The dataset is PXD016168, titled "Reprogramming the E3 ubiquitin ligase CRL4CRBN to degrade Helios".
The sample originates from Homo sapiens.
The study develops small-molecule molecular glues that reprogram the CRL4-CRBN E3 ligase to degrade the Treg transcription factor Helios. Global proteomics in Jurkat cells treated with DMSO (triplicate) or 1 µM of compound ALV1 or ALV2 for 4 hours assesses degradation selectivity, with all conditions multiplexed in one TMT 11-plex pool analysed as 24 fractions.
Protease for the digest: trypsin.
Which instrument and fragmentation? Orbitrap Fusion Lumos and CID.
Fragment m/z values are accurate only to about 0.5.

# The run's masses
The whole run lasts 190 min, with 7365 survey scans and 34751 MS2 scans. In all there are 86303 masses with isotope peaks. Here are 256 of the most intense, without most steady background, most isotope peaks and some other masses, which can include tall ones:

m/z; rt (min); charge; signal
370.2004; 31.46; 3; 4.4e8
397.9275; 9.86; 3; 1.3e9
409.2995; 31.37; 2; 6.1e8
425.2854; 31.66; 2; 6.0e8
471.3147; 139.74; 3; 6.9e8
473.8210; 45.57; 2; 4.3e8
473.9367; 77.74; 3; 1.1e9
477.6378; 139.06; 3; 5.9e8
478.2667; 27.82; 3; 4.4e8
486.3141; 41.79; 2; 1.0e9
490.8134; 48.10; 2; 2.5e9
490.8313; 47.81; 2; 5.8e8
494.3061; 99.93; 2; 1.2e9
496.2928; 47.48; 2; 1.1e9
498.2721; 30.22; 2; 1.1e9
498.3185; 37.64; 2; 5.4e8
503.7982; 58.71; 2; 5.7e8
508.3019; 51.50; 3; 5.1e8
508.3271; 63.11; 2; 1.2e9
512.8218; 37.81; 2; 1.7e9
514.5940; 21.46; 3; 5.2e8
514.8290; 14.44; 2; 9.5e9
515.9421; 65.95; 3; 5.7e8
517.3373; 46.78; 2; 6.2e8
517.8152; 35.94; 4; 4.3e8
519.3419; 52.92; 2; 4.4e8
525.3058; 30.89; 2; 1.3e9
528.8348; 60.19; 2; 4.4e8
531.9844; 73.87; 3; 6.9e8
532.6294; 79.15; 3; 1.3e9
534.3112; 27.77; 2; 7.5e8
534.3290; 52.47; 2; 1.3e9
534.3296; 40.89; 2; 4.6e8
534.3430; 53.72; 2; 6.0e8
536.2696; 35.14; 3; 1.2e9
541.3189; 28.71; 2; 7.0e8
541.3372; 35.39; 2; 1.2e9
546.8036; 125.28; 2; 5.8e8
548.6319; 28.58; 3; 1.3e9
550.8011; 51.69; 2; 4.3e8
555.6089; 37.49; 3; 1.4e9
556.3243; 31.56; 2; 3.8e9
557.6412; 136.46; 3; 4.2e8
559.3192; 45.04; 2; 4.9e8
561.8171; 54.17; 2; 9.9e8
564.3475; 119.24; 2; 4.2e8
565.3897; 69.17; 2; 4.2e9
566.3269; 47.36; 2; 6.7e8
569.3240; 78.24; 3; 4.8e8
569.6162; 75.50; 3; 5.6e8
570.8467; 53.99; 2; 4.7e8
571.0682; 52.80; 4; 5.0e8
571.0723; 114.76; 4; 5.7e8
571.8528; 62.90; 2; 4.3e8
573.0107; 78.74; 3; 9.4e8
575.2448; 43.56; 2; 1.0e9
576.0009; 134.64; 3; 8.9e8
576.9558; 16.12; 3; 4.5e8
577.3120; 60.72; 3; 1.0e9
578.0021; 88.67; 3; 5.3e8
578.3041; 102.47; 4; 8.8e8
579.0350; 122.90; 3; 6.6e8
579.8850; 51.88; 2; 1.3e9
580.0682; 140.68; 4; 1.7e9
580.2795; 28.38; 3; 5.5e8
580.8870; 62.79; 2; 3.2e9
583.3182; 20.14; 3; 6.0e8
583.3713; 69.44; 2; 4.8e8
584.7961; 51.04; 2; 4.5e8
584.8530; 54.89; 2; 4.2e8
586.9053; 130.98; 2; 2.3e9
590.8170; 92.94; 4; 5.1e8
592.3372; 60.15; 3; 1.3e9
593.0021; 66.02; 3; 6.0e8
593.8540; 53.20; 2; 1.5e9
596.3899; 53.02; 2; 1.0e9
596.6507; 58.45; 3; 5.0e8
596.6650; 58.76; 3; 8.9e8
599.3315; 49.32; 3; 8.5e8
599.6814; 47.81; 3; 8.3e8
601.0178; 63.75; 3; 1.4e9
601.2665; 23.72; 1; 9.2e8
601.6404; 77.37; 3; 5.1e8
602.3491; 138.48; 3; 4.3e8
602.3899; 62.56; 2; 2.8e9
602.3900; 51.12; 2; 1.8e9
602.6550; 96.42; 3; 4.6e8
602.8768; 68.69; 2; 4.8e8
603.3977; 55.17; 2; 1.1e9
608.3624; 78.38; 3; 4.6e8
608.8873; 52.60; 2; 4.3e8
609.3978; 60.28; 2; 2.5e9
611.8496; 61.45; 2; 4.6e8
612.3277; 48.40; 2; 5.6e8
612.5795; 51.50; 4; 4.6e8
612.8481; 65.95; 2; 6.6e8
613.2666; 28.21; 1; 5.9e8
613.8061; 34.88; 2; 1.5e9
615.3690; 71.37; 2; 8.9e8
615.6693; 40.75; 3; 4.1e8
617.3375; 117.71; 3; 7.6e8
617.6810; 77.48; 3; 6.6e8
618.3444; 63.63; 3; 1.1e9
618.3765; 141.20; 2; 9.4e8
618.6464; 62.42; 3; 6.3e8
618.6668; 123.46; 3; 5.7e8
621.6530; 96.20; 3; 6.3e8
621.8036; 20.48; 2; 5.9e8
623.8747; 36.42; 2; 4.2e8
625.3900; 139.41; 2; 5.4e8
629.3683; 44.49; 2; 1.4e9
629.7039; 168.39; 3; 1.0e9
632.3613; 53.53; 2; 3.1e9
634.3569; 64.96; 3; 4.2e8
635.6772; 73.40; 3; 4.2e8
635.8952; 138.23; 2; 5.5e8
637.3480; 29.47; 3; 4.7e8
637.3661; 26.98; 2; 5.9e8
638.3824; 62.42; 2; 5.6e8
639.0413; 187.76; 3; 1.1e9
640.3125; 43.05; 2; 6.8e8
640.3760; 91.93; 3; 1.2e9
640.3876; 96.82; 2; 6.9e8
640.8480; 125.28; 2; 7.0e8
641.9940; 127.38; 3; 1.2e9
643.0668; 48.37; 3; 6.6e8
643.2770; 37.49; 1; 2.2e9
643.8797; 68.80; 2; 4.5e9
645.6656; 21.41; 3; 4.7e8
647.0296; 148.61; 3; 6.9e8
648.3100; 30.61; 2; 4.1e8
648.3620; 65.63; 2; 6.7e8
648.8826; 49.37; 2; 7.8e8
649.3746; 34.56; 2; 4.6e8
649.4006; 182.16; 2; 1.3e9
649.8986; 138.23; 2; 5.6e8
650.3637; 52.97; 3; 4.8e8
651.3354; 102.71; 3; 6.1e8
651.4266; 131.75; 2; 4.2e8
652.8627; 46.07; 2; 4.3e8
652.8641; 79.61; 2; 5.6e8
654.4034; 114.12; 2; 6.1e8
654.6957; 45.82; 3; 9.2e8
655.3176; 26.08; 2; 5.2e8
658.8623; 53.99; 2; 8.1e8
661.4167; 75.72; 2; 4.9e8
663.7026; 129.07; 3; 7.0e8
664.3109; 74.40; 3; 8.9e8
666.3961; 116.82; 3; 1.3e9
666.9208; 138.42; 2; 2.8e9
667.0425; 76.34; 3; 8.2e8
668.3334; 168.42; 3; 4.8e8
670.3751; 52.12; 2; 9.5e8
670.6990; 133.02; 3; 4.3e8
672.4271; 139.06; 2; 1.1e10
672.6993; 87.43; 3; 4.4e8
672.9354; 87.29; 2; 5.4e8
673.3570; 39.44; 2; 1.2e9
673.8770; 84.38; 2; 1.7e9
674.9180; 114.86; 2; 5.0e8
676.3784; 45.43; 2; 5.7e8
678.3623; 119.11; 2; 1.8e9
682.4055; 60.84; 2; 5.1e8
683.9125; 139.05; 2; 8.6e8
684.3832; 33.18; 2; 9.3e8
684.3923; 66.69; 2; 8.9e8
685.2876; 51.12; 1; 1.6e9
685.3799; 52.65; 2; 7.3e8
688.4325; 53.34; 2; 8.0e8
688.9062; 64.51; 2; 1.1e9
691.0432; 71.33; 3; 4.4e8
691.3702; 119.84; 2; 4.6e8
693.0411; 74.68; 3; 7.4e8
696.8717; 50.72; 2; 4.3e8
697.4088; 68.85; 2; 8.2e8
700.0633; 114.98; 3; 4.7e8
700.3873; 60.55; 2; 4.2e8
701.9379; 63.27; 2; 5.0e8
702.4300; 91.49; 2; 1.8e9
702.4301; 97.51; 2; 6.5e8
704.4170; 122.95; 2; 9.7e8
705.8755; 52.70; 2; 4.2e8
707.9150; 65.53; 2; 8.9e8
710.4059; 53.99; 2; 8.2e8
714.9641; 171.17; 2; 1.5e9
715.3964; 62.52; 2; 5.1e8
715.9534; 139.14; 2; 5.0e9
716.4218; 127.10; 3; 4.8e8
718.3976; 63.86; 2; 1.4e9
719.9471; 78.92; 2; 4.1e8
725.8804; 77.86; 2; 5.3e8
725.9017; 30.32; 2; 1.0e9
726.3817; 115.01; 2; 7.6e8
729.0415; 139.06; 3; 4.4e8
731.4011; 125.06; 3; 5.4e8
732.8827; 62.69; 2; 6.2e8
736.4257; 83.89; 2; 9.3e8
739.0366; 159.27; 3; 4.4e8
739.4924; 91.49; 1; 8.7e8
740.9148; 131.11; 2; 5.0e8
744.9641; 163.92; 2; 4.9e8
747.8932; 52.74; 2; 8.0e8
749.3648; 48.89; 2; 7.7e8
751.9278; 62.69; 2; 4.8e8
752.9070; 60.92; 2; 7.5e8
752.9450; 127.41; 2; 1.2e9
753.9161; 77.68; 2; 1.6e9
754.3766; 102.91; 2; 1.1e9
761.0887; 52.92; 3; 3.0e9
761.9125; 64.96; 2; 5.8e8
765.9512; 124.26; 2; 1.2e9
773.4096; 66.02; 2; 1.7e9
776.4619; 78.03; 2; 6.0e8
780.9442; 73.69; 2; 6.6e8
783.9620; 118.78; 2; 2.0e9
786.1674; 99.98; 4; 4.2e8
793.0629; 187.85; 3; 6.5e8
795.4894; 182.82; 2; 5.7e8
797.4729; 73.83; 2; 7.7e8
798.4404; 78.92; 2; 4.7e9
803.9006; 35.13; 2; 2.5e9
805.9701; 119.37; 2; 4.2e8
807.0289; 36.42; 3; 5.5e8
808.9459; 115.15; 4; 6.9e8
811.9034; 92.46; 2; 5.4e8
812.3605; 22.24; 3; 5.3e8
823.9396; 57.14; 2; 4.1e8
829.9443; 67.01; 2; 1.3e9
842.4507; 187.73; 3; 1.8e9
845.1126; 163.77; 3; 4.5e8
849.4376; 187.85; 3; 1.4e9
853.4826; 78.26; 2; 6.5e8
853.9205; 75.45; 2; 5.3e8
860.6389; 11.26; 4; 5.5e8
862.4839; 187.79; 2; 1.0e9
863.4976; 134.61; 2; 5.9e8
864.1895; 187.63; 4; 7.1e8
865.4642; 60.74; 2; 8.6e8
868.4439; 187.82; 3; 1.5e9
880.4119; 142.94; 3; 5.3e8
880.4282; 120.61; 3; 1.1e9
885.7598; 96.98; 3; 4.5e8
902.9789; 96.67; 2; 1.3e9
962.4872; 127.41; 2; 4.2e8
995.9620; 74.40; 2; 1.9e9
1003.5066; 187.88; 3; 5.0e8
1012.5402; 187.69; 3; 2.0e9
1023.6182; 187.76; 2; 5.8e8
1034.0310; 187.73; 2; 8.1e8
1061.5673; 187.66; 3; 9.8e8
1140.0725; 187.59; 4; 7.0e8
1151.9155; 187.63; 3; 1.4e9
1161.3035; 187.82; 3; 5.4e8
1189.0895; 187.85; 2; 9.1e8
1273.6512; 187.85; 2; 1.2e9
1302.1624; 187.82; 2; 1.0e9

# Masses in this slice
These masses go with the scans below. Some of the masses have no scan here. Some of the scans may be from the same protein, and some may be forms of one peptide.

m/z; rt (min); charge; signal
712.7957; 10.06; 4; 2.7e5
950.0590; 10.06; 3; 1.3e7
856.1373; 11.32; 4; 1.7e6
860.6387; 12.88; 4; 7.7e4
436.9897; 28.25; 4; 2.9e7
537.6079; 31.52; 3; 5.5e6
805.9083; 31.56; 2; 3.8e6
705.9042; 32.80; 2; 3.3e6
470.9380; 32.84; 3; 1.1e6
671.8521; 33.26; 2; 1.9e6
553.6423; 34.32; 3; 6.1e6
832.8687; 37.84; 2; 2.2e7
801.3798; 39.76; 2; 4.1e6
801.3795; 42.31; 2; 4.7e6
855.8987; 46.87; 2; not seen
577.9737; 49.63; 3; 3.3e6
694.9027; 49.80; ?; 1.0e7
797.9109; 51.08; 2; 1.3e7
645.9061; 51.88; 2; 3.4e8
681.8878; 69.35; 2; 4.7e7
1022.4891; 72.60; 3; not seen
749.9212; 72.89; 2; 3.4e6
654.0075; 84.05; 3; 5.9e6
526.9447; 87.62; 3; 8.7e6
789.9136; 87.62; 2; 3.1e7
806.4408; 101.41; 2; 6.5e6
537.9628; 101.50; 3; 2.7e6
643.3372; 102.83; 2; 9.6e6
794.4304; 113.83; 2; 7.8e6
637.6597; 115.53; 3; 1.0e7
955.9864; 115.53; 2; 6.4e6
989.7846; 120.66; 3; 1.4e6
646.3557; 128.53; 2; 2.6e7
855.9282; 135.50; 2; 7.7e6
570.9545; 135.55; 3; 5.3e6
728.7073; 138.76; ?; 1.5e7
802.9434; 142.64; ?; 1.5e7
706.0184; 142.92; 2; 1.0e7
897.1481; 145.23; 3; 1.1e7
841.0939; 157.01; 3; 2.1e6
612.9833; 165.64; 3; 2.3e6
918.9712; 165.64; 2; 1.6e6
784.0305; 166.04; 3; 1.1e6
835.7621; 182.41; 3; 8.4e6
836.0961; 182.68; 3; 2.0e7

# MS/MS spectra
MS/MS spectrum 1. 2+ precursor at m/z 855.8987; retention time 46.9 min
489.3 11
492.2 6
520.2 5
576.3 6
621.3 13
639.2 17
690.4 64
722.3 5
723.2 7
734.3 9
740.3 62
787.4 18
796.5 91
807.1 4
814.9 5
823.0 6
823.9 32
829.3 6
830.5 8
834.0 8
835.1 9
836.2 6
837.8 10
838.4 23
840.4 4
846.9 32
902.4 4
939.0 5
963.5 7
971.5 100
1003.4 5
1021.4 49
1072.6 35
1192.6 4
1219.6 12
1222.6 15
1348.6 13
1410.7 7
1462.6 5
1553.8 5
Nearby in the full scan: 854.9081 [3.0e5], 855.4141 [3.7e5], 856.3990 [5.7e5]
Top hit: (tmt)-AGMSNPALTM(ox)ENET
How sure: almost certain
Protein: Palmitoyltransferase ZDHHC2 (ZDHHC2, Q9UIJ5)
Peaks accounted for: [(489.3, "b3"), (492.2, "y4"), (576.3, "b4"), (621.3, "y5-H2O"), (639.2, "y5"), (690.4, "b5"), (722.3, "y6-H2O"), (723.2, "y6-NH3"), (740.3, "y6"), (787.4, "b6"), (830.5, "a7"), (840.4, "b7-H2O"), (846.9, "precursor-H2O++"), (971.5, "b8"), (1003.4, "y9-H2O"), (1021.4, "y9"), (1072.6, "b9"), (1219.6, "b10"), (1222.6, "y11"), (1348.6, "b11"), (1410.7, "y13"), (1462.6, "b12")]

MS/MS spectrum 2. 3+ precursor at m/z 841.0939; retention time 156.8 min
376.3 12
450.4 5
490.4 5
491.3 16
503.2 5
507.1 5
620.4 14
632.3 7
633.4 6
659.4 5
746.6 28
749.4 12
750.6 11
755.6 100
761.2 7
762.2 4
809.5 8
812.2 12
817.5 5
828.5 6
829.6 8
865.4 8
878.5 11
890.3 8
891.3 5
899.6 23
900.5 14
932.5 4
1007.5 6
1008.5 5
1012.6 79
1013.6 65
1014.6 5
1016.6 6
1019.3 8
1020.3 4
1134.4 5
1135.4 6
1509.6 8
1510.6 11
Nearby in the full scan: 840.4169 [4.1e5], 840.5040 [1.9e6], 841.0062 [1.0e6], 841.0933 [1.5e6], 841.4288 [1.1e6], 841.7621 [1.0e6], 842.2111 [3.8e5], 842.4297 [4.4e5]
Top hit: (tmt)-ILGSLDALPM(ox)EEEEEEDK(tmt)
How sure: almost certain
Protein: Cell division cycle-associated protein 7 (CDCA7, Q9BWT1)
Peaks accounted for: [(376.3, "y1"), (491.3, "y2"), (620.4, "y3"), (746.6, "y10-H2O++"), (749.4, "y4"), (755.6, "y10++"), (812.2, "y11++"), (828.5, "b6"), (878.5, "y5"), (899.6, "b7"), (900.5, "b7 isotope"), (1007.5, "y6"), (1012.6, "b8"), (1013.6, "b8 isotope"), (1509.6, "y10")]

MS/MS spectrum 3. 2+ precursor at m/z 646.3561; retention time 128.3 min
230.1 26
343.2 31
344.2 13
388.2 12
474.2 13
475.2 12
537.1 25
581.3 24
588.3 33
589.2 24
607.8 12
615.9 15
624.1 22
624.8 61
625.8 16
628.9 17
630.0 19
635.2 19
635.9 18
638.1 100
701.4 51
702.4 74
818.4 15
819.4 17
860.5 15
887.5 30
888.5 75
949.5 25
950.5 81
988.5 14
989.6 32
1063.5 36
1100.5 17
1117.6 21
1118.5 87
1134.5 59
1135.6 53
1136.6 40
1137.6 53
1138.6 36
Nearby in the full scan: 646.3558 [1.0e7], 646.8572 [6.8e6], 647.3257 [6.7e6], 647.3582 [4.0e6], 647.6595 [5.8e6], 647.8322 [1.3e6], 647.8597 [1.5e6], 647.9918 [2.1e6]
Top hit: (tmt)-LMNLWTER
How sure: almost certain
Protein: Kinesin-like protein KIF11 (KIF11, P52732)
Peaks accounted for: [(343.2, "b1"), (388.2, "y3-NH3"), (474.2, "b2"), (588.3, "b3"), (701.4, "b4"), (818.4, "y6"), (887.5, "b5"), (949.5, "y7"), (988.5, "b6"), (1100.5, "b7-NH3"), (1117.6, "b7")]

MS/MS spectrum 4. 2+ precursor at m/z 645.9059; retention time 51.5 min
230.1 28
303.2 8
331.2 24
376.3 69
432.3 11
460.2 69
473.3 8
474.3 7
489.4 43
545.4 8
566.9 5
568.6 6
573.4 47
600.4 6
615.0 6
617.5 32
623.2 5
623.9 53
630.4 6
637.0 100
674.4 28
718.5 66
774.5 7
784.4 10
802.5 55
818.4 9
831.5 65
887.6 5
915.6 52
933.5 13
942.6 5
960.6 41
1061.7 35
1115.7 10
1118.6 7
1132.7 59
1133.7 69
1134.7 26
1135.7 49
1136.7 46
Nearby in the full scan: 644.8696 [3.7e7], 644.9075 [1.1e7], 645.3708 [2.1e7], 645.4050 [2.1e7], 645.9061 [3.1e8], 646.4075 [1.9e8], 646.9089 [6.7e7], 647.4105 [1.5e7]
Top hit: (tmt)-TELTQIK(tmt)
How sure: almost certain
Protein: RNA-binding protein Raly (RALY, Q9UKM9)
Peaks accounted for: [(303.2, "a1"), (331.2, "b1"), (376.3, "y1"), (432.3, "a2"), (460.2, "b2"), (489.4, "y2"), (545.4, "a3"), (573.4, "b3"), (600.4, "y3-NH3"), (617.5, "y3"), (637.0, "precursor-H2O++"), (674.4, "b4"), (718.5, "y4"), (774.5, "a5"), (784.4, "b5-H2O"), (802.5, "b5"), (831.5, "y5"), (887.6, "a6"), (915.6, "b6"), (942.6, "y6-H2O"), (960.6, "y6")]

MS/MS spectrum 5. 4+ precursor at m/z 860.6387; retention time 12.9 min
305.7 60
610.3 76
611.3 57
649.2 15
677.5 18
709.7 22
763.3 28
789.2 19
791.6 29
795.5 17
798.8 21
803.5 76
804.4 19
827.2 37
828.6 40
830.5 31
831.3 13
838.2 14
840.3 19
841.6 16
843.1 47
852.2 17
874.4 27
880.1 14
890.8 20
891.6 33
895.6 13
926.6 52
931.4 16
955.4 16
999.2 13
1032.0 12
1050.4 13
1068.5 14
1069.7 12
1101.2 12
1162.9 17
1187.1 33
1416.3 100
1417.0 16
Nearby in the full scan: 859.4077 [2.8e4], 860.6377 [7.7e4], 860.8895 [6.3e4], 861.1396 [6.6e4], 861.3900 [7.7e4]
Top hit: (tmt)-TDNAGDQHGGGGGGGGGAGAAGGGGGGENYDDPHK(tmt)
How sure: highly likely
Protein: Heterogeneous nuclear ribonucleoprotein L (HNRNPL, P14866)
Peaks accounted for: [(305.7, "y3++"), (610.3, "y3"), (649.2, "b12++"), (677.5, "b13++ or y21+++"), (763.3, "b16++"), (791.6, "b17++ or y27+++"), (803.5, "b6"), (804.4, "b6 isotope"), (827.2, "b18++"), (830.5, "y15++"), (840.3, "y5"), (890.8, "b20++"), (926.6, "b21++"), (931.4, "b7"), (1050.4, "b8-H2O"), (1068.5, "b8"), (1101.2, "y24++")]

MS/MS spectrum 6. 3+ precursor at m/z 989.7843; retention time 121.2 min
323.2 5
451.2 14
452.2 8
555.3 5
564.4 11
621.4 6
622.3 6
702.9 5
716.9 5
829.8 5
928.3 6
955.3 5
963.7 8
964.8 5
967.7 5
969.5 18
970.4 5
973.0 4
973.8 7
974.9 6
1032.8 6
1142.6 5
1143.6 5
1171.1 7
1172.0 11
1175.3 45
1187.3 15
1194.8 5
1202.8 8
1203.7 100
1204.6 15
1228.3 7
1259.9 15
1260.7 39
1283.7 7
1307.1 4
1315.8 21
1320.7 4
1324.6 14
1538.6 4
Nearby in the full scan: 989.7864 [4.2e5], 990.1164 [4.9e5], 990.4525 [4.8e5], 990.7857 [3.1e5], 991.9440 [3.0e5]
Top hit: no peptide assigned

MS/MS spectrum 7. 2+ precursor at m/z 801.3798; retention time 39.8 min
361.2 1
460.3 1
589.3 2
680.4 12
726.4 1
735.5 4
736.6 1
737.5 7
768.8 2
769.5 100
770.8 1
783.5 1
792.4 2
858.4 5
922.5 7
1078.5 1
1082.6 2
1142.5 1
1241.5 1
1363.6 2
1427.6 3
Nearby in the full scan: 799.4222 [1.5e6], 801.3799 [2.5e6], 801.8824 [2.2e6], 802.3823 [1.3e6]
Top hit: (tmt)-MVEM(ox)ADGYAVDR
How sure: almost certain
Protein: Heterogeneous nuclear ribonucleoprotein L (HNRNPL, P14866)
Peaks accounted for: [(361.2, "b1"), (589.3, "b3"), (680.4, "y6"), (792.4, "precursor-H2O++"), (922.5, "b6"), (1427.6, "b11")]

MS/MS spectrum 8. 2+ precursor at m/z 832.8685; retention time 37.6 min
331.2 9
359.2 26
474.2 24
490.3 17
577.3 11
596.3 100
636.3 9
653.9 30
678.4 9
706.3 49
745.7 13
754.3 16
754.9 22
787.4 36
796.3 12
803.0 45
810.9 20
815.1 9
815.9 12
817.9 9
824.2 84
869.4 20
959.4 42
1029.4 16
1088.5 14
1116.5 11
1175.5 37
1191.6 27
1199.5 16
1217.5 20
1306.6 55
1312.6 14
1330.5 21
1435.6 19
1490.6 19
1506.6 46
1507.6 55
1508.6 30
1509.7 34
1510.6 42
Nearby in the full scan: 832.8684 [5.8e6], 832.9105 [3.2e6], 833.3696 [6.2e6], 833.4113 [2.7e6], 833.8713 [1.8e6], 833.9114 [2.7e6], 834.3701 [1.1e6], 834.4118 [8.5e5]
Top hit: (tmt)-EMSEYC(cam)STLC(cam)R
How sure: almost certain
Protein: Caspase-2 (CASP2, P42575)
Peaks accounted for: [(331.2, "a1"), (359.2, "b1"), (490.3, "b2"), (577.3, "b3"), (636.3, "y5"), (653.9, "y10++"), (678.4, "a4"), (706.3, "b4"), (796.3, "y6"), (824.2, "precursor-H2O++"), (869.4, "b5"), (959.4, "y7"), (1029.4, "b6"), (1088.5, "y8"), (1116.5, "b7"), (1175.5, "y9"), (1199.5, "b8-H2O"), (1217.5, "b8"), (1306.6, "y10"), (1312.6, "b9-H2O"), (1330.5, "b9"), (1490.6, "b10")]

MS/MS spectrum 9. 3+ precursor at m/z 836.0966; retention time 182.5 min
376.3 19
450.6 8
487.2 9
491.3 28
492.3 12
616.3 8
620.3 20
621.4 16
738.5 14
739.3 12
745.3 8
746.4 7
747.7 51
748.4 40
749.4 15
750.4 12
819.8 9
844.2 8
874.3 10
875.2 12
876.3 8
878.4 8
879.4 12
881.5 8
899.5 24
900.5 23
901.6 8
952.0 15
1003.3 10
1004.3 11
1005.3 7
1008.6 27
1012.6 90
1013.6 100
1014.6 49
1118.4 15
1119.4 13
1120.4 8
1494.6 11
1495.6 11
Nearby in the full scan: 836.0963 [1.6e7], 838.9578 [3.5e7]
Top hit: (tmt)-ILGSLDALPMEEEEEEDK(tmt) selected as M+1
How sure: highly likely
Protein: Cell division cycle-associated protein 7 (CDCA7, Q9BWT1)
Peaks accounted for: [(376.3, "y1"), (491.3, "y2"), (492.3, "y2 isotope"), (620.3, "y3"), (738.5, "y10-H2O++"), (747.7, "y10++"), (749.4, "y4"), (878.4, "y5"), (881.5, "b7-H2O"), (899.5, "b7"), (1012.6, "b8"), (1118.4, "y7-H2O"), (1119.4, "y7-H2O isotope")]

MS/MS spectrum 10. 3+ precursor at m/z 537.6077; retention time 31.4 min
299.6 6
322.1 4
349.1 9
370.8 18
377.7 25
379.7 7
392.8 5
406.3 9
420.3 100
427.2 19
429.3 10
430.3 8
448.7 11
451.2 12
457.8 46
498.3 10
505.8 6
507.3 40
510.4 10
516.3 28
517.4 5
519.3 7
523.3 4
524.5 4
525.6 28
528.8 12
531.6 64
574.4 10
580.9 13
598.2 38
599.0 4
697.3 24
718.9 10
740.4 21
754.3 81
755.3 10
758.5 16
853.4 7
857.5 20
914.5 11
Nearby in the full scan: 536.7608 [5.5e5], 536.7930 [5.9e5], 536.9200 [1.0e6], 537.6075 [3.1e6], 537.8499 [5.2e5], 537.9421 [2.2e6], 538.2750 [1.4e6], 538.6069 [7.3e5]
Top hit: (tmt)-SISGPSVGVM(ox)EM(ox)R
How sure: almost certain
Protein: Nucleoporin NUP35 (NUP35, Q8NFH5)
Peaks accounted for: [(299.6, "y4++"), (322.1, "y2"), (349.1, "y5++"), (370.8, "b6-H2O++"), (377.7, "y6++"), (379.7, "b6++"), (420.3, "b7-H2O++"), (427.2, "y7++"), (429.3, "b7++"), (430.3, "b2"), (448.7, "b8-H2O++"), (451.2, "y3"), (457.8, "b8++"), (498.3, "b9-H2O++"), (507.3, "b9++"), (510.4, "y9-H2O++"), (519.3, "y9++"), (531.6, "precursor-H2O+++"), (574.4, "b4"), (580.9, "b10++"), (598.2, "y4"), (599.0, "y4 isotope"), (697.3, "y5"), (718.9, "b12++"), (740.4, "b6-H2O"), (754.3, "y6"), (755.3, "y6 isotope"), (758.5, "b6"), (853.4, "y7"), (857.5, "b7"), (914.5, "b8")]

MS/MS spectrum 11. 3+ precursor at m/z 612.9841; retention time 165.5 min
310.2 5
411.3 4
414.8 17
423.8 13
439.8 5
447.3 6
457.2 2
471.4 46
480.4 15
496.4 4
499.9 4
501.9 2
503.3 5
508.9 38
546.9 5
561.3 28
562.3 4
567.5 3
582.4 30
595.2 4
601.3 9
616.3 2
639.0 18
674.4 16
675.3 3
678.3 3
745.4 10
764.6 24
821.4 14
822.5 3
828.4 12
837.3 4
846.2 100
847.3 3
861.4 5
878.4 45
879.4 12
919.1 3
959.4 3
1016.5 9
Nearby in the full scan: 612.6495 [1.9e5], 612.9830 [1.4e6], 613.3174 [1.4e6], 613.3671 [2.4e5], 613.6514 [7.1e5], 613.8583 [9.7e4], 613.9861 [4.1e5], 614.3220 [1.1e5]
Top hit: (tmt)-SDALETLGFLNHYQ
How sure: almost certain
Protein: Heterogeneous nuclear ribonucleoprotein L (HNRNPL, P14866)
Peaks accounted for: [(310.2, "y2"), (411.3, "y6++"), (423.8, "b6++"), (439.8, "y7++"), (447.3, "y3"), (471.4, "b7-H2O++"), (480.4, "b7++"), (496.4, "y8++"), (499.9, "b8-H2O++"), (503.3, "b3"), (508.9, "b8++"), (546.9, "y9++"), (561.3, "y4"), (562.3, "y4 isotope"), (582.4, "b9++"), (616.3, "b4"), (639.0, "b10++"), (674.4, "y5"), (675.3, "y5 isotope"), (745.4, "b5"), (764.6, "b12++"), (821.4, "y6"), (822.5, "y6 isotope"), (828.4, "b6-H2O"), (846.2, "b13++"), (861.4, "y7-NH3"), (878.4, "y7"), (879.4, "y7 isotope"), (959.4, "b7"), (1016.5, "b8")]

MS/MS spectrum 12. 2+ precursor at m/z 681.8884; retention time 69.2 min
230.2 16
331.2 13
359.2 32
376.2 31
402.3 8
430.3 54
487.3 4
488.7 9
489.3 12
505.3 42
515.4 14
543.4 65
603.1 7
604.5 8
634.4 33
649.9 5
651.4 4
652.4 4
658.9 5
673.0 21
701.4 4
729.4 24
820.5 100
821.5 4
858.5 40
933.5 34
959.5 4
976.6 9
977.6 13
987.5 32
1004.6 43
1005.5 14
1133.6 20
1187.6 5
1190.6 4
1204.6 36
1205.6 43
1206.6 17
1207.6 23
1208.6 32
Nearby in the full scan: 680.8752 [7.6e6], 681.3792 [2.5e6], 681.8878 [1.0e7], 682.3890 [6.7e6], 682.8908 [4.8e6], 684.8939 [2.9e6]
Top hit: (tmt)-EAIWEEK(tmt)
How sure: almost certain
Protein: Adenylyltransferase and sulfurtransferase MOCS3 (MOCS3, O95396)
Peaks accounted for: [(331.2, "a1"), (359.2, "b1"), (376.2, "y1"), (402.3, "a2"), (430.3, "b2"), (487.3, "y2-H2O"), (505.3, "y2"), (515.4, "a3"), (543.4, "b3"), (634.4, "y3"), (673.0, "precursor-H2O++"), (701.4, "a4"), (729.4, "b4"), (820.5, "y4"), (821.5, "y4 isotope"), (858.5, "b5"), (933.5, "y5"), (959.5, "a6"), (987.5, "b6"), (1004.6, "y6"), (1005.5, "y6 isotope")]

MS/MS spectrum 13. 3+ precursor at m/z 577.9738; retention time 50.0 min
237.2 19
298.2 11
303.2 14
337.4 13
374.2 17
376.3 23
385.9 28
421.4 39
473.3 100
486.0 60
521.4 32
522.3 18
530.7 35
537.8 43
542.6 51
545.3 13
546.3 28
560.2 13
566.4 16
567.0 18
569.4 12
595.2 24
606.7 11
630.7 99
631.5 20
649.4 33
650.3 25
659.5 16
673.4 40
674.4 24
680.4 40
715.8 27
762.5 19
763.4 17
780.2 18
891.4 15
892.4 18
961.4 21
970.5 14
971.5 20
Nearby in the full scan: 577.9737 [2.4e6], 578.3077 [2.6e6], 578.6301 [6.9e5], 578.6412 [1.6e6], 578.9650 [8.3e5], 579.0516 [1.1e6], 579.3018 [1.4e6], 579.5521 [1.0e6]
Top hit: (tmt)-PAM(ox)QPAEIQFAQR
How sure: almost certain
Protein: Ribosomal RNA processing protein 1 homolog B (RRP1B, Q14684)
Peaks accounted for: [(303.2, "y2"), (374.2, "y3"), (421.4, "b6++"), (486.0, "b7++"), (521.4, "y4"), (530.7, "y9++"), (542.6, "b8++"), (545.3, "b3"), (606.7, "b9++"), (631.5, "y5-H2O"), (649.4, "y5"), (673.4, "b4"), (715.8, "b11++"), (762.5, "y6"), (891.4, "y7"), (970.5, "b7")]

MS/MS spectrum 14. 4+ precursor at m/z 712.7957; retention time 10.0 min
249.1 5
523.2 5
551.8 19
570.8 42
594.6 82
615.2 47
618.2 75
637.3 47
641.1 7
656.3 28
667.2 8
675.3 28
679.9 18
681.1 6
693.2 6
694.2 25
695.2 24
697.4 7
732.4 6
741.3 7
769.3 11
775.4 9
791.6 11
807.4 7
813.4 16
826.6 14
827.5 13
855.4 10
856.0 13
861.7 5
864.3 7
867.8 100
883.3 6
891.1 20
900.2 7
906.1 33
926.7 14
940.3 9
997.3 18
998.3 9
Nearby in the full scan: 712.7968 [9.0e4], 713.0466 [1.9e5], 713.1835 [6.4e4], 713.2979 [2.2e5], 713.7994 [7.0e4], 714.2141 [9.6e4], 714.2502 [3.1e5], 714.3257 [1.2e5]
Compared with scan 5, this peptide measures about 591.37 Da lighter. Recurring here: that scan's b20++ and b21++. Moved by the same mass: that scan's y5 to 249.1 (y2 here).
Top hit: (tmt)-TDNAGDQHGGGGGGGGGAGAAGGGGGGENYDD
How sure: highly likely
Protein: Heterogeneous nuclear ribonucleoprotein L (HNRNPL, P14866)
Peaks accounted for: [(249.1, "y2"), (694.2, "y6-H2O"), (769.3, "y7"), (775.4, "a6"), (791.6, "b17++"), (855.4, "b19++"), (883.3, "y9"), (891.1, "b20++"), (926.7, "b21++"), (940.3, "y10"), (997.3, "y11"), (998.3, "y11 isotope")]

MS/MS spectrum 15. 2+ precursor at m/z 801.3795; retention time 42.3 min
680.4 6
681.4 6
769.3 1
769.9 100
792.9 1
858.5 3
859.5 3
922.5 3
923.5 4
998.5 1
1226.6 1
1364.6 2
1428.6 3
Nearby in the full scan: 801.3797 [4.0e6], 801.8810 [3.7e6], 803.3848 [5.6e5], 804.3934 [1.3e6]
Top hit: (tmt)-M(ox)VEMADGYAVDR
How sure: less likely
Not ruled out: (tmt)-MVEM(ox)ADGYAVDR - less likely
Protein: Heterogeneous nuclear ribonucleoprotein L (HNRNPL, P14866), if the peptide is right
Peaks accounted for (first sequence): [(680.4, "y6"), (922.5, "b6")]

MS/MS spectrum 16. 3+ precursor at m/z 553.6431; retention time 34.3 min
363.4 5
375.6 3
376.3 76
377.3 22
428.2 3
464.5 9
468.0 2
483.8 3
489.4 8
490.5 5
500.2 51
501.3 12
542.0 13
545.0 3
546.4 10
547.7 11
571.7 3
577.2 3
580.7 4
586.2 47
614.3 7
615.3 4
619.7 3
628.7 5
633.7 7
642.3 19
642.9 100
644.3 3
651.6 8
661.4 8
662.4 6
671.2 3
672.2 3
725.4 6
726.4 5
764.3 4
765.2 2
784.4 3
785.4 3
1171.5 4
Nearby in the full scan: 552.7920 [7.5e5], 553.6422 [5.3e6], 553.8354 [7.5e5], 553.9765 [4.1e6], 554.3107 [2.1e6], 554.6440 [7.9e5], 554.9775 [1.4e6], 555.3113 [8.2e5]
Top hit: none found

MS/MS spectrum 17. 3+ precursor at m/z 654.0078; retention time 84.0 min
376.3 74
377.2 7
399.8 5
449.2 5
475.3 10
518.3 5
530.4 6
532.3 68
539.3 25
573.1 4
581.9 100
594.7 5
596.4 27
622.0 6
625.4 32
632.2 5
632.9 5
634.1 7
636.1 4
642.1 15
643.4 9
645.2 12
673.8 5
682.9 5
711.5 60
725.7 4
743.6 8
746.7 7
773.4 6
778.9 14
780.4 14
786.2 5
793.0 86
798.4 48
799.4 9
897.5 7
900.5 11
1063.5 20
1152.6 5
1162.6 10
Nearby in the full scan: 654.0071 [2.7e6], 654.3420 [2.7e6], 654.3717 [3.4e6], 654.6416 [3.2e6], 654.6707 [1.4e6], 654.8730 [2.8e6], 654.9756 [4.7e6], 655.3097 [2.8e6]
Top hit: (tmt)-QGELENYVSDGYK(tmt)
How sure: almost certain
Protein: BAR/IMD domain-containing adapter protein 2 (BAIAP2, Q9UQB8)
Peaks accounted for: [(376.3, "y1"), (377.2, "y1 isotope"), (399.8, "y5++"), (449.2, "y6++"), (532.3, "b7++"), (539.3, "y2"), (581.9, "b8++"), (596.4, "y3"), (625.4, "b9++"), (673.8, "b10-H2O++"), (682.9, "b10++"), (711.5, "y4 or b11++"), (773.4, "y11++"), (780.4, "y5-H2O"), (793.0, "b12++"), (798.4, "y5"), (799.4, "y5 isotope"), (897.5, "y6"), (900.5, "b6"), (1063.5, "b7"), (1162.6, "b8")]

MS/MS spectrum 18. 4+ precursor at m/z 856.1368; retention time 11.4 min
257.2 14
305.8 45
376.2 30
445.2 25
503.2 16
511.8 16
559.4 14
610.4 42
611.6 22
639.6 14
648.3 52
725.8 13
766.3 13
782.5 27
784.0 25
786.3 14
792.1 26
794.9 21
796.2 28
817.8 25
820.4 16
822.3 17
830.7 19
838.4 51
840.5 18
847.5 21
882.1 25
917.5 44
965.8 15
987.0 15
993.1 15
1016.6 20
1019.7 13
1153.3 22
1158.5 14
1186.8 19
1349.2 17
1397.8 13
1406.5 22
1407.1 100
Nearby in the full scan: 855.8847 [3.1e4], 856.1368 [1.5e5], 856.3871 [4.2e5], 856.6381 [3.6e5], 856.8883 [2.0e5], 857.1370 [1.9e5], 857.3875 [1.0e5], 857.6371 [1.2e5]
Top hit: (tmt)-TDNAGD(-h2o)QHGGGGGGGGGAGAAGGGGGGENYDDPHK(tmt)
How sure: less likely
Not ruled out: (tmt)-TD(-h2o)NAGDQHGGGGGGGGGAGAAGGGGGGENYDDPHK(tmt) - less likely; (tmt)-T(-h2o)DNAGDQHGGGGGGGGGAGAAGGGGGGENYDDPHK(tmt) - less likely
Protein: Heterogeneous nuclear ribonucleoprotein L (HNRNPL, P14866)
Peaks accounted for (first sequence): [(257.2, "y2++"), (305.8, "y3++"), (376.2, "y1"), (559.4, "y7++"), (610.4, "y3"), (611.6, "y3 isotope"), (782.5, "b17++"), (794.9, "y14++"), (817.8, "b18++"), (830.7, "y15++"), (840.5, "y5"), (882.1, "b20++"), (917.5, "b21++"), (965.8, "b23-H2O++ or b23-NH3++"), (987.0, "y20++"), (993.1, "y33+++"), (1153.3, "b28++"), (1158.5, "y26++"), (1186.8, "y27++"), (1349.2, "b31++"), (1397.8, "b32-H2O++"), (1406.5, "b32++")]

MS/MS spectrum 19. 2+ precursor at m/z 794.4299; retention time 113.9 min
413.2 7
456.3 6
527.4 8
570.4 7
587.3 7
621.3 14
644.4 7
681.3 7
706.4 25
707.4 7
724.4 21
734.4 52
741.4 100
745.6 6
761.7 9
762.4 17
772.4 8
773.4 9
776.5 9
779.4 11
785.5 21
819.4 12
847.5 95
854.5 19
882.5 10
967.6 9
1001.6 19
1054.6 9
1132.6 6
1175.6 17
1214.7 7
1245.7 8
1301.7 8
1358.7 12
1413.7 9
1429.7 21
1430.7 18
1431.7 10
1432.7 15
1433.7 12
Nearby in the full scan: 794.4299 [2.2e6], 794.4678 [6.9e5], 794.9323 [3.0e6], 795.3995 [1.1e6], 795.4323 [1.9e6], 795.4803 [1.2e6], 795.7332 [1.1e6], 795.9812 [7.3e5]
Top hit: (tmt)-GSC(cam)SLLPGPPFAR
How sure: almost certain
Protein: Peroxisomal ATPase PEX6 (PEX6, Q13608)
Peaks accounted for: [(570.4, "y5-NH3"), (587.3, "y5"), (621.3, "b4"), (644.4, "y6"), (706.4, "a5"), (724.4, "y7-NH3"), (734.4, "b5"), (741.4, "y7"), (785.5, "precursor-H2O++"), (819.4, "a6"), (847.5, "b6"), (854.5, "y8"), (967.6, "y9"), (1001.6, "b8"), (1054.6, "y10"), (1214.7, "y11"), (1301.7, "y12"), (1413.7, "b12")]

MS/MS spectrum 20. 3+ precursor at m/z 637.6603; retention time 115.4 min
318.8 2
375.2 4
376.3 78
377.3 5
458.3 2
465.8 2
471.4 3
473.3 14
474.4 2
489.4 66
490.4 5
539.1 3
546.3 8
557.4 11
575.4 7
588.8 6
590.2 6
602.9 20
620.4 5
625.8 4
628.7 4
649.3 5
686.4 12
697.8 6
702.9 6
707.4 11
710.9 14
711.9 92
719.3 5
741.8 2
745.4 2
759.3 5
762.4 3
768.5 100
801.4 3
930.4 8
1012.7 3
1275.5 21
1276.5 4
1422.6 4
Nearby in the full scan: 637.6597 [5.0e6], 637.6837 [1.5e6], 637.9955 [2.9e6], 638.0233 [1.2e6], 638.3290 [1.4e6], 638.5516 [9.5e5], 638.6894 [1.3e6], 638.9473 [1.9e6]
Top hit: (tmt)-DIVEDEDDDFLK(tmt)
How sure: almost certain
Protein: RNA polymerase I-specific transcription initiation factor RRN3 (RRN3, Q9NYV6)
Peaks accounted for: [(318.8, "y3++"), (376.3, "y1"), (377.3, "y1 isotope"), (458.3, "b2"), (465.8, "b6++"), (471.4, "y2-H2O"), (489.4, "y2"), (490.4, "y2 isotope"), (557.4, "b3"), (686.4, "b4"), (702.9, "b10-H2O++"), (711.9, "b10++"), (759.3, "b11-H2O++"), (768.5, "b11++"), (801.4, "b5"), (930.4, "b6"), (1275.5, "b9"), (1276.5, "b9 isotope"), (1422.6, "b10")]

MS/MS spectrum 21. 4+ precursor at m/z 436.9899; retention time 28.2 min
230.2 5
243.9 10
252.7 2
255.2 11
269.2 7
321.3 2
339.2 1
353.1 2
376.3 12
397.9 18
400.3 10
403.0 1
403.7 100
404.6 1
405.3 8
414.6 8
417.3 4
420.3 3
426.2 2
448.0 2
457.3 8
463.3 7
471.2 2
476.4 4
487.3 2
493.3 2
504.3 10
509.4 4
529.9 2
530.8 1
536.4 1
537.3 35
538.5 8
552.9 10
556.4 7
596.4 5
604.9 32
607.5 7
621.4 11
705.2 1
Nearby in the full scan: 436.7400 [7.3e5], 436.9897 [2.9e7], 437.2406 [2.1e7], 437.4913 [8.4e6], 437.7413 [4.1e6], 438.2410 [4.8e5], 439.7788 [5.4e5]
Top hit: (tmt)-LGHPC(cam)FYHQK(tmt)
How sure: almost certain
Protein: Protein THEMIS (THEMIS, Q8N1K5)
Peaks accounted for: [(252.7, "y2++"), (269.2, "b3++"), (376.3, "y1"), (397.9, "b5++"), (400.3, "b2"), (403.7, "y7+++"), (471.2, "b6++"), (476.4, "y5++"), (487.3, "y2-NH3"), (504.3, "y2"), (509.4, "a3"), (537.3, "b3"), (538.5, "b3 isotope"), (552.9, "b7++"), (556.4, "y6++"), (604.9, "y7++"), (621.4, "b8++")]

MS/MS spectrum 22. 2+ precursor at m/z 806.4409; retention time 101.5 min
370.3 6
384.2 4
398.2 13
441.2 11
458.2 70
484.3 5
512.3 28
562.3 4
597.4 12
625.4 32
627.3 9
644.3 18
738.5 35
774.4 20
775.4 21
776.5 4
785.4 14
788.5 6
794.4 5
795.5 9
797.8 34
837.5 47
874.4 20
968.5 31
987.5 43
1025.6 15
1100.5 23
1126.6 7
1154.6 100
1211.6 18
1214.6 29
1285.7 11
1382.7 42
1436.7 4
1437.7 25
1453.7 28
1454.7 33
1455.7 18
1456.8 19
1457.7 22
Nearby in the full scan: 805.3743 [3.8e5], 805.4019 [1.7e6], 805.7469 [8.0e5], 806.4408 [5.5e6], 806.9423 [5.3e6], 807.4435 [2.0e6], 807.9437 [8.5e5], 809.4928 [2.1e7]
Top hit: (tmt)-PANILVMGEGPER
How sure: almost certain
Protein: Cyclin-dependent kinase 8 (CDK8, P49336) (or a close relative)
Peaks accounted for: [(370.3, "a2"), (384.2, "y3-NH3"), (398.2, "b2"), (441.2, "y4-NH3"), (458.2, "y4"), (484.3, "a3"), (512.3, "b3"), (597.4, "a4"), (625.4, "b4"), (627.3, "y6-NH3"), (644.3, "y6"), (738.5, "b5"), (775.4, "y7"), (776.5, "y7 isotope"), (797.8, "precursor-H2O++"), (837.5, "b6"), (874.4, "y8"), (968.5, "b7"), (987.5, "y9"), (1025.6, "b8"), (1100.5, "y10"), (1126.6, "a9"), (1154.6, "b9"), (1211.6, "b10"), (1214.6, "y11"), (1285.7, "y12"), (1437.7, "b12")]

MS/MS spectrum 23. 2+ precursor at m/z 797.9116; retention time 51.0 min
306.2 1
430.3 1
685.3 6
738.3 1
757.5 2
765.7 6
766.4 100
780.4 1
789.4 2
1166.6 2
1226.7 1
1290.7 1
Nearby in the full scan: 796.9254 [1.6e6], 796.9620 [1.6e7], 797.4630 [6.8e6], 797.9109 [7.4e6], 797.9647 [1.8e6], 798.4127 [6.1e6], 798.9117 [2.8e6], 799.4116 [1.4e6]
Top hit: (tmt)-SISGPSVGVM(ox)EMR
How sure: more likely than not
Not ruled out: (tmt)-SISGPSVGVMEM(ox)R - less likely
Protein: Nucleoporin NUP35 (NUP35, Q8NFH5)
Peaks accounted for (first sequence): [(306.2, "y2"), (430.3, "b2")]

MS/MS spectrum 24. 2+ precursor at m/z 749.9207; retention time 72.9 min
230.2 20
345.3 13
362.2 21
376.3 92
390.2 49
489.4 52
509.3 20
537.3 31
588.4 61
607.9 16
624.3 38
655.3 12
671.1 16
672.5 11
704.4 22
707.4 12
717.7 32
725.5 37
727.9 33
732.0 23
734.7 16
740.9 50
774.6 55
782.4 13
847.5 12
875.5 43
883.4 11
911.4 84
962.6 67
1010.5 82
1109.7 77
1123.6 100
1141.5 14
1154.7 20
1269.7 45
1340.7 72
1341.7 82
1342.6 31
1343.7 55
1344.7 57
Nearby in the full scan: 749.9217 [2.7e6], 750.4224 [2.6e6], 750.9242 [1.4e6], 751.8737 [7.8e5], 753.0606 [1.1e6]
Top hit: (tmt)-C(cam)FSTGEVIK(tmt)
How sure: almost certain
Protein: Protein THEMIS (THEMIS, Q8N1K5)
Peaks accounted for: [(362.2, "a1"), (376.3, "y1"), (390.2, "b1"), (489.4, "y2"), (509.3, "a2"), (537.3, "b2"), (588.4, "y3"), (624.3, "b3"), (707.4, "b4-H2O"), (725.5, "b4"), (740.9, "precursor-H2O++"), (774.6, "y5"), (782.4, "b5"), (875.5, "y6"), (883.4, "a6"), (911.4, "b6"), (962.6, "y7"), (1010.5, "b7"), (1109.7, "y8"), (1123.6, "b8")]

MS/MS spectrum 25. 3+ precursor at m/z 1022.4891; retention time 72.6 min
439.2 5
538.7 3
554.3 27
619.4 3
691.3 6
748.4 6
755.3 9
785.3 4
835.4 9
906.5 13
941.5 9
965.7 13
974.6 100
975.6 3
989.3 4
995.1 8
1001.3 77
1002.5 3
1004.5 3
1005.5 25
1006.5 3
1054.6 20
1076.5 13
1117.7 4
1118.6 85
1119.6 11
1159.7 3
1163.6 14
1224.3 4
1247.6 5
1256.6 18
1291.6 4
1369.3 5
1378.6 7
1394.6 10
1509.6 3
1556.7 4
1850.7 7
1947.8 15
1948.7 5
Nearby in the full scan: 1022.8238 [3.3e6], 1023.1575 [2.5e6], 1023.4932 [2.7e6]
Top hit: (tmt)-EM(ox)LESAVLPPEDMSQSGPSGSHPQGPR
How sure: almost certain
Protein: Ribosomal RNA processing protein 1 homolog B (RRP1B, Q14684)
Peaks accounted for: [(439.2, "y4-H2O"), (538.7, "y11++"), (554.3, "y5"), (619.4, "b3"), (691.3, "y6"), (748.4, "b4"), (755.3, "y15++"), (835.4, "y8 or b5"), (906.5, "b6"), (965.7, "y19-H2O++"), (974.6, "y19++"), (1005.5, "b7"), (1006.5, "b7 isotope"), (1076.5, "y11"), (1118.6, "b8"), (1119.6, "b8 isotope"), (1159.7, "y23++"), (1163.6, "y12"), (1224.3, "y24++"), (1247.6, "b22-H2O++"), (1256.6, "b22++"), (1291.6, "y13"), (1369.3, "b24++"), (1378.6, "y14"), (1509.6, "y15"), (1556.7, "b12"), (1850.7, "y18"), (1947.8, "y19"), (1948.7, "y19 isotope")]

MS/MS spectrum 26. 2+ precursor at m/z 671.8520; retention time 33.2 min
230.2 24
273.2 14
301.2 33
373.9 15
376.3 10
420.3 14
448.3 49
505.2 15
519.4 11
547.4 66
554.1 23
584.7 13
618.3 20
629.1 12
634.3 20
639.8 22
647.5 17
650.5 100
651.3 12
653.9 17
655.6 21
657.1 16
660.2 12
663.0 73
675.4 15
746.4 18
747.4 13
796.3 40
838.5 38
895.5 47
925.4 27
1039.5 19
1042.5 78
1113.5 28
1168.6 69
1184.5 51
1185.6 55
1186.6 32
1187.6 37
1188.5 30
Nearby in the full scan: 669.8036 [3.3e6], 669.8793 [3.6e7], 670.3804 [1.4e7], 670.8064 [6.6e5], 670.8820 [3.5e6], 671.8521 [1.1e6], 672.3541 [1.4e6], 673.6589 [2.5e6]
Top hit: (tmt)-AFVQYSNER
How sure: almost certain
Protein: RNA-binding protein Raly (RALY, Q9UKM9)
Peaks accounted for: [(273.2, "a1"), (301.2, "b1"), (420.3, "a2"), (448.3, "b2"), (505.2, "y4"), (519.4, "a3"), (547.4, "b3"), (663.0, "precursor-H2O++"), (675.4, "b4"), (796.3, "y6"), (838.5, "b5"), (895.5, "y7"), (925.4, "b6"), (1039.5, "b7"), (1042.5, "y8"), (1168.6, "b8")]

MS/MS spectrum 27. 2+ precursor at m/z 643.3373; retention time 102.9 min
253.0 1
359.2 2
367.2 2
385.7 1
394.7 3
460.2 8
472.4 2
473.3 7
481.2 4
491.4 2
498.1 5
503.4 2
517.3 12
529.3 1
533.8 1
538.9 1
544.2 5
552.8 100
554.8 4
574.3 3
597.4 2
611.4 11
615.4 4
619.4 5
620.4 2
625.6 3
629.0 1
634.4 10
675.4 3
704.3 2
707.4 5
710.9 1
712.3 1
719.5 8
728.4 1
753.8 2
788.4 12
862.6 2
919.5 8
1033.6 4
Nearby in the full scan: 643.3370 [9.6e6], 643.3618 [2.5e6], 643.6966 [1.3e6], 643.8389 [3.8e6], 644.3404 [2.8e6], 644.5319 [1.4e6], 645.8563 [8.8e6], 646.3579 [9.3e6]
Top hit: (tmt)-TTAATLMNAY
How sure: almost certain
Protein: Kinesin-like protein KIF11 (KIF11, P52732)
Peaks accounted for: [(367.2, "y3"), (481.2, "y4-NH3"), (498.1, "y4"), (574.3, "b4"), (611.4, "y5"), (634.4, "precursor-H2O++"), (675.4, "b5"), (788.4, "b6"), (919.5, "b7"), (1033.6, "b8")]

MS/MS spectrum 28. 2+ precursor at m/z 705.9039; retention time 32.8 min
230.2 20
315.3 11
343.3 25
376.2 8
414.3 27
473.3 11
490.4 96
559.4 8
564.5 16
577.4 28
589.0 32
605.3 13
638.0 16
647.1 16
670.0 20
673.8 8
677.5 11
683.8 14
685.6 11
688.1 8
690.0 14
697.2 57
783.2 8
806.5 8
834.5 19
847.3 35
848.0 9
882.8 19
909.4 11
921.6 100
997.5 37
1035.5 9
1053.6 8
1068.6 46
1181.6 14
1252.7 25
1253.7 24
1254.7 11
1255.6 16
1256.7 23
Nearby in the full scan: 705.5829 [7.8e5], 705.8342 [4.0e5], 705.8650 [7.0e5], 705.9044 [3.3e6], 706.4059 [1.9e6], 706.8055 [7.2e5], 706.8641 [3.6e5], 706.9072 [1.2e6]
Top hit: (tmt)-LAYQTDNK(tmt)
How sure: almost certain
Protein: Tetratricopeptide repeat protein 19, mitochondrial (TTC19, Q6DKK2)
Peaks accounted for: [(315.3, "a1"), (343.3, "b1"), (376.2, "y1"), (414.3, "b2"), (473.3, "y2-NH3"), (490.4, "y2"), (559.4, "b3-H2O"), (577.4, "b3"), (605.3, "y3"), (677.5, "a4"), (697.2, "precursor-H2O++"), (806.5, "b5"), (834.5, "y5"), (921.6, "b6"), (997.5, "y6"), (1035.5, "b7"), (1068.6, "y7")]

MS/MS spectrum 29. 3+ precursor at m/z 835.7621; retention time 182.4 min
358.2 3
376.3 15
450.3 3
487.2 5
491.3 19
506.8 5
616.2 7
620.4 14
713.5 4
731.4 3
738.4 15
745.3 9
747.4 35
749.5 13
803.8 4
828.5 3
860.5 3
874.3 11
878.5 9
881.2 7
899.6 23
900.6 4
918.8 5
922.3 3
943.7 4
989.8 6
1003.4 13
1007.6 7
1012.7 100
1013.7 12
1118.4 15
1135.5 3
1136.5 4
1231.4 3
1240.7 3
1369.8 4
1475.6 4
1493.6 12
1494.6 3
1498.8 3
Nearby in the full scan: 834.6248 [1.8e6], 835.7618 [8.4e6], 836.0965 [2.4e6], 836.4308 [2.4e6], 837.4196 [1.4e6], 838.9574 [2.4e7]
Compared with scan 2, this peptide measures about 16.00 Da lighter. The peaks in common include that scan's b7, b8, y1, y2, y3, y4, y5 and y6. Moved by the same mass, divided by the ion's charge: scan 2's y10 to 1493.6, y10++ to 747.4, y11++ to 803.8.
Top hit: (tmt)-ILGSLDALPMEEEEEEDK(tmt)
How sure: almost certain
Protein: Cell division cycle-associated protein 7 (CDCA7, Q9BWT1)
Peaks accounted for: [(376.3, "y1"), (450.3, "b7++"), (491.3, "y2"), (620.4, "y3"), (713.5, "b5"), (731.4, "y4-H2O"), (738.4, "y10-H2O++"), (747.4, "y10++"), (749.5, "y4"), (803.8, "y11++"), (828.5, "b6"), (860.5, "y5-H2O"), (878.5, "y5"), (899.6, "b7"), (900.6, "b7 isotope"), (943.7, "b15++"), (1007.6, "y6"), (1012.7, "b8"), (1013.7, "b8 isotope"), (1136.5, "y7"), (1240.7, "b10"), (1369.8, "b11"), (1475.6, "y10-H2O"), (1493.6, "y10"), (1494.6, "y10 isotope"), (1498.8, "b12")]

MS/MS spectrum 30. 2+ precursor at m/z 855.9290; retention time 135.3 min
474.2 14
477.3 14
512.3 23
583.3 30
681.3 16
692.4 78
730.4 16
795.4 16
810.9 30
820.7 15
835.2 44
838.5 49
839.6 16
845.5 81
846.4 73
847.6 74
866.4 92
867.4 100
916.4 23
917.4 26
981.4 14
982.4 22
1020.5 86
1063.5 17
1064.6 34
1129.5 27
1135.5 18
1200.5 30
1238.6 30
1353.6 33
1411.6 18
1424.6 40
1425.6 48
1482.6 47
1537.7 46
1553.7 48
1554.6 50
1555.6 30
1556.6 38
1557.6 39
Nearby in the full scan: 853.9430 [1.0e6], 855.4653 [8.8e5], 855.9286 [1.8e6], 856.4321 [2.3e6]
Top hit: (tmt)-GPQAFDAFC(cam)EALR
How sure: almost certain
Protein: Caspase-2 (CASP2, P42575)
Peaks accounted for: [(512.3, "b3"), (583.3, "b4"), (730.4, "b5"), (795.4, "y6"), (845.5, "b6"), (866.4, "y7"), (916.4, "b7"), (981.4, "y8"), (1063.5, "b8"), (1424.6, "y12")]

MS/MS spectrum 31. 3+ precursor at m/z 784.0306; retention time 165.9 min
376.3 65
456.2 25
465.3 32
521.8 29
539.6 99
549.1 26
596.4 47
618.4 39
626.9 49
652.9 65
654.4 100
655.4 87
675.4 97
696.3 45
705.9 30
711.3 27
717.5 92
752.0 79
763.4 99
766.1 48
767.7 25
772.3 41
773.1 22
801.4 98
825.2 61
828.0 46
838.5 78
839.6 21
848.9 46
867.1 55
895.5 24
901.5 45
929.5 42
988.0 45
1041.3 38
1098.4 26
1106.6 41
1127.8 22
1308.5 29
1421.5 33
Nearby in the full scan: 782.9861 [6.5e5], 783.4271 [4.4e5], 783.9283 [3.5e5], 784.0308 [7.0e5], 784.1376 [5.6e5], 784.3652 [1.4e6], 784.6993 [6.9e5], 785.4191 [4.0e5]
Top hit: DDC(cam)GTFEDTGPLLQFDYK(tmt)
How sure: almost certain
Protein: Ribosomal RNA processing protein 1 homolog B (RRP1B, Q14684)
Peaks accounted for: [(376.3, "y1"), (465.3, "y5++"), (549.1, "b5"), (626.9, "y8++"), (654.4, "y3"), (696.3, "b6"), (705.9, "y10++"), (711.3, "b13++"), (763.4, "y11++"), (801.4, "y4"), (825.2, "b7"), (828.0, "y12++"), (848.9, "b15++"), (901.5, "y13++"), (929.5, "y5"), (988.0, "b17++"), (1041.3, "b9"), (1098.4, "b10"), (1308.5, "b12"), (1421.5, "b13")]

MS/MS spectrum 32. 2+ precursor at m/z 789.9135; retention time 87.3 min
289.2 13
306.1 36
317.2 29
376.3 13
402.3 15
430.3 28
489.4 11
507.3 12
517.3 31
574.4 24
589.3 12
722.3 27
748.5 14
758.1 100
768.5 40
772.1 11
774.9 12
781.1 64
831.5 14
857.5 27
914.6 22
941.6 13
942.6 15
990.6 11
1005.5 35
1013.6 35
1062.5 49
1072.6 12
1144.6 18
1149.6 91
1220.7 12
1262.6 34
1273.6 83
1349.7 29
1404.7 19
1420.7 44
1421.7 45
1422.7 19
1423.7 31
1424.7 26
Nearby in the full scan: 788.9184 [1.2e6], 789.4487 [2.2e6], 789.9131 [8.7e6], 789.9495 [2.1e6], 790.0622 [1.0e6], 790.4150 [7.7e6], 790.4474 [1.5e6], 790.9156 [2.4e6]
Relative to scan 10, this peptide measures about 31.99 Da lighter. Shared peaks include that scan's b2, b4, b7 and b8. Shifted by that mass: that scan's y6 to 722.3.
Top hit: (tmt)-SISGPSVGVMEMR
How sure: almost certain
Protein: Nucleoporin NUP35 (NUP35, Q8NFH5)
Peaks accounted for: [(289.2, "y2-NH3 or a1"), (306.1, "y2"), (317.2, "b1"), (402.3, "a2"), (430.3, "b2"), (489.4, "a3"), (517.3, "b3"), (574.4, "b4"), (722.3, "y6"), (781.1, "precursor-H2O++"), (857.5, "b7"), (914.6, "b8"), (1005.5, "y9"), (1013.6, "b9"), (1062.5, "y10"), (1144.6, "b10"), (1149.6, "y11"), (1262.6, "y12"), (1273.6, "b11"), (1404.7, "b12")]

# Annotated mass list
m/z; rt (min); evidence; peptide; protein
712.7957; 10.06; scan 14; (tmt)-TDNAGDQHGGGGGGGGGAGAAGGGGGGENYDD; HNRNPL
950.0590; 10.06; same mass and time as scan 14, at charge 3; (tmt)-TDNAGDQHGGGGGGGGGAGAAGGGGGGENYDD; HNRNPL
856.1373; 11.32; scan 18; (tmt)-TDNAGD(-h2o)QHGGGGGGGGGAGAAGGGGGGENYDDPHK(tmt) (site uncertain); HNRNPL
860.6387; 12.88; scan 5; (tmt)-TDNAGDQHGGGGGGGGGAGAAGGGGGGENYDDPHK(tmt); HNRNPL
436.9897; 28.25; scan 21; (tmt)-LGHPC(cam)FYHQK(tmt); THEMIS
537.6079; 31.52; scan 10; (tmt)-SISGPSVGVM(ox)EM(ox)R; NUP35
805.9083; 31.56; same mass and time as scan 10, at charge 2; (tmt)-SISGPSVGVM(ox)EM(ox)R; NUP35
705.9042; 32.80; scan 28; (tmt)-LAYQTDNK(tmt); TTC19
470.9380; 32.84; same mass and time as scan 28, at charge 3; (tmt)-LAYQTDNK(tmt); TTC19
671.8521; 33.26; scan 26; (tmt)-AFVQYSNER; RALY
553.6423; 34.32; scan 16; unlabelled; -
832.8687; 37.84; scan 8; (tmt)-EMSEYC(cam)STLC(cam)R; CASP2
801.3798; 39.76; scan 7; (tmt)-MVEM(ox)ADGYAVDR; HNRNPL
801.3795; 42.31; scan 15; (tmt)-M(ox)VEMADGYAVDR (only a guess); HNRNPL, if the peptide is right
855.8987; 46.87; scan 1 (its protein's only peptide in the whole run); (tmt)-AGMSNPALTM(ox)ENET; ZDHHC2 (rests on one peptide)
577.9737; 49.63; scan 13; (tmt)-PAM(ox)QPAEIQFAQR; RRP1B
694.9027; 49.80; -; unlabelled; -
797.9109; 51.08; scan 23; (tmt)-SISGPSVGVM(ox)EMR (site uncertain); NUP35
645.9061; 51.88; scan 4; (tmt)-TELTQIK(tmt); RALY
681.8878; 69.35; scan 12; (tmt)-EAIWEEK(tmt); MOCS3
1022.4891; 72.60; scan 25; (tmt)-EM(ox)LESAVLPPEDMSQSGPSGSHPQGPR; RRP1B
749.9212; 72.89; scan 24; (tmt)-C(cam)FSTGEVIK(tmt); THEMIS
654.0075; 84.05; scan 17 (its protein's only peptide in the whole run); (tmt)-QGELENYVSDGYK(tmt); BAIAP2 (rests on one peptide)
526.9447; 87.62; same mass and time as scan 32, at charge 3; (tmt)-SISGPSVGVMEMR; NUP35
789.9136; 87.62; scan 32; (tmt)-SISGPSVGVMEMR; NUP35
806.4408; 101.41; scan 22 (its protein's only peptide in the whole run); (tmt)-PANILVMGEGPER; CDK8 (or a close relative) (rests on one peptide)
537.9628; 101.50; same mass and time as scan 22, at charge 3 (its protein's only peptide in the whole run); (tmt)-PANILVMGEGPER; CDK8 (or a close relative) (rests on one peptide)
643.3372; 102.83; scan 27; (tmt)-TTAATLMNAY; KIF11
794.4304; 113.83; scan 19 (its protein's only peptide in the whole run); (tmt)-GSC(cam)SLLPGPPFAR; PEX6 (rests on one peptide)
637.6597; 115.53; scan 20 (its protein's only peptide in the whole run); (tmt)-DIVEDEDDDFLK(tmt); RRN3 (rests on one peptide)
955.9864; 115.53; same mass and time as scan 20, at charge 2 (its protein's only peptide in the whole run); (tmt)-DIVEDEDDDFLK(tmt); RRN3 (rests on one peptide)
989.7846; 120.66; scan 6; unlabelled; -
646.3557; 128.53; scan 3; (tmt)-LMNLWTER; KIF11
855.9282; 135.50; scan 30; (tmt)-GPQAFDAFC(cam)EALR; CASP2
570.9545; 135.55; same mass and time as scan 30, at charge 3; (tmt)-GPQAFDAFC(cam)EALR; CASP2
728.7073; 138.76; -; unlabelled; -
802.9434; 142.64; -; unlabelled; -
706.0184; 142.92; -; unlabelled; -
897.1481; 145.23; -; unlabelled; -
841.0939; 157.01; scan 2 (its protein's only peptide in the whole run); (tmt)-ILGSLDALPM(ox)EEEEEEDK(tmt); CDCA7 (rests on one peptide)
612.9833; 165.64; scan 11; (tmt)-SDALETLGFLNHYQ; HNRNPL
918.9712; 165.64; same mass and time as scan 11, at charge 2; (tmt)-SDALETLGFLNHYQ; HNRNPL
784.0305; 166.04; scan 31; DDC(cam)GTFEDTGPLLQFDYK(tmt); RRP1B
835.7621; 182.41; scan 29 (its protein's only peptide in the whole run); (tmt)-ILGSLDALPMEEEEEEDK(tmt); CDCA7 (rests on one peptide)
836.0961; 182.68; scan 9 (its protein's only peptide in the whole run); (tmt)-ILGSLDALPMEEEEEEDK(tmt) selected as M+1; CDCA7 (rests on one peptide)

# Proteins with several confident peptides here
- Scans 3 and 27: 2 peptides of Kinesin-like protein KIF11 (KIF11, P52732). These scans cover residues 222-231 and 725-732 of its 1056 residues.
- Scans 4 and 26: 2 peptides of RNA-binding protein Raly (RALY, Q9UKM9). These scans cover residues 58-66 and 192-198 of its 306 residues.
- Scans 5, 7, 11, 14 and 18: 4 peptides of Heterogeneous nuclear ribonucleoprotein L (HNRNPL, P14866). These scans cover residues 63-97, 423-434 and 553-566 of its 589 residues. Scan 15 may belong here too.
- Scans 8 and 30: 2 peptides of Caspase-2 (CASP2, P42575). These scans cover residues 95-107 and 431-441 of its 452 residues.
- Scans 13, 25 and 31: 3 peptides of Ribosomal RNA processing protein 1 homolog B (RRP1B, Q14684). These scans cover residues 3-15, 284-301 and 485-511 of its 758 residues.
- Scans 21 and 24: 2 peptides of Protein THEMIS (THEMIS, Q8N1K5). These scans cover residues 42-50 and 112-121 of its 641 residues.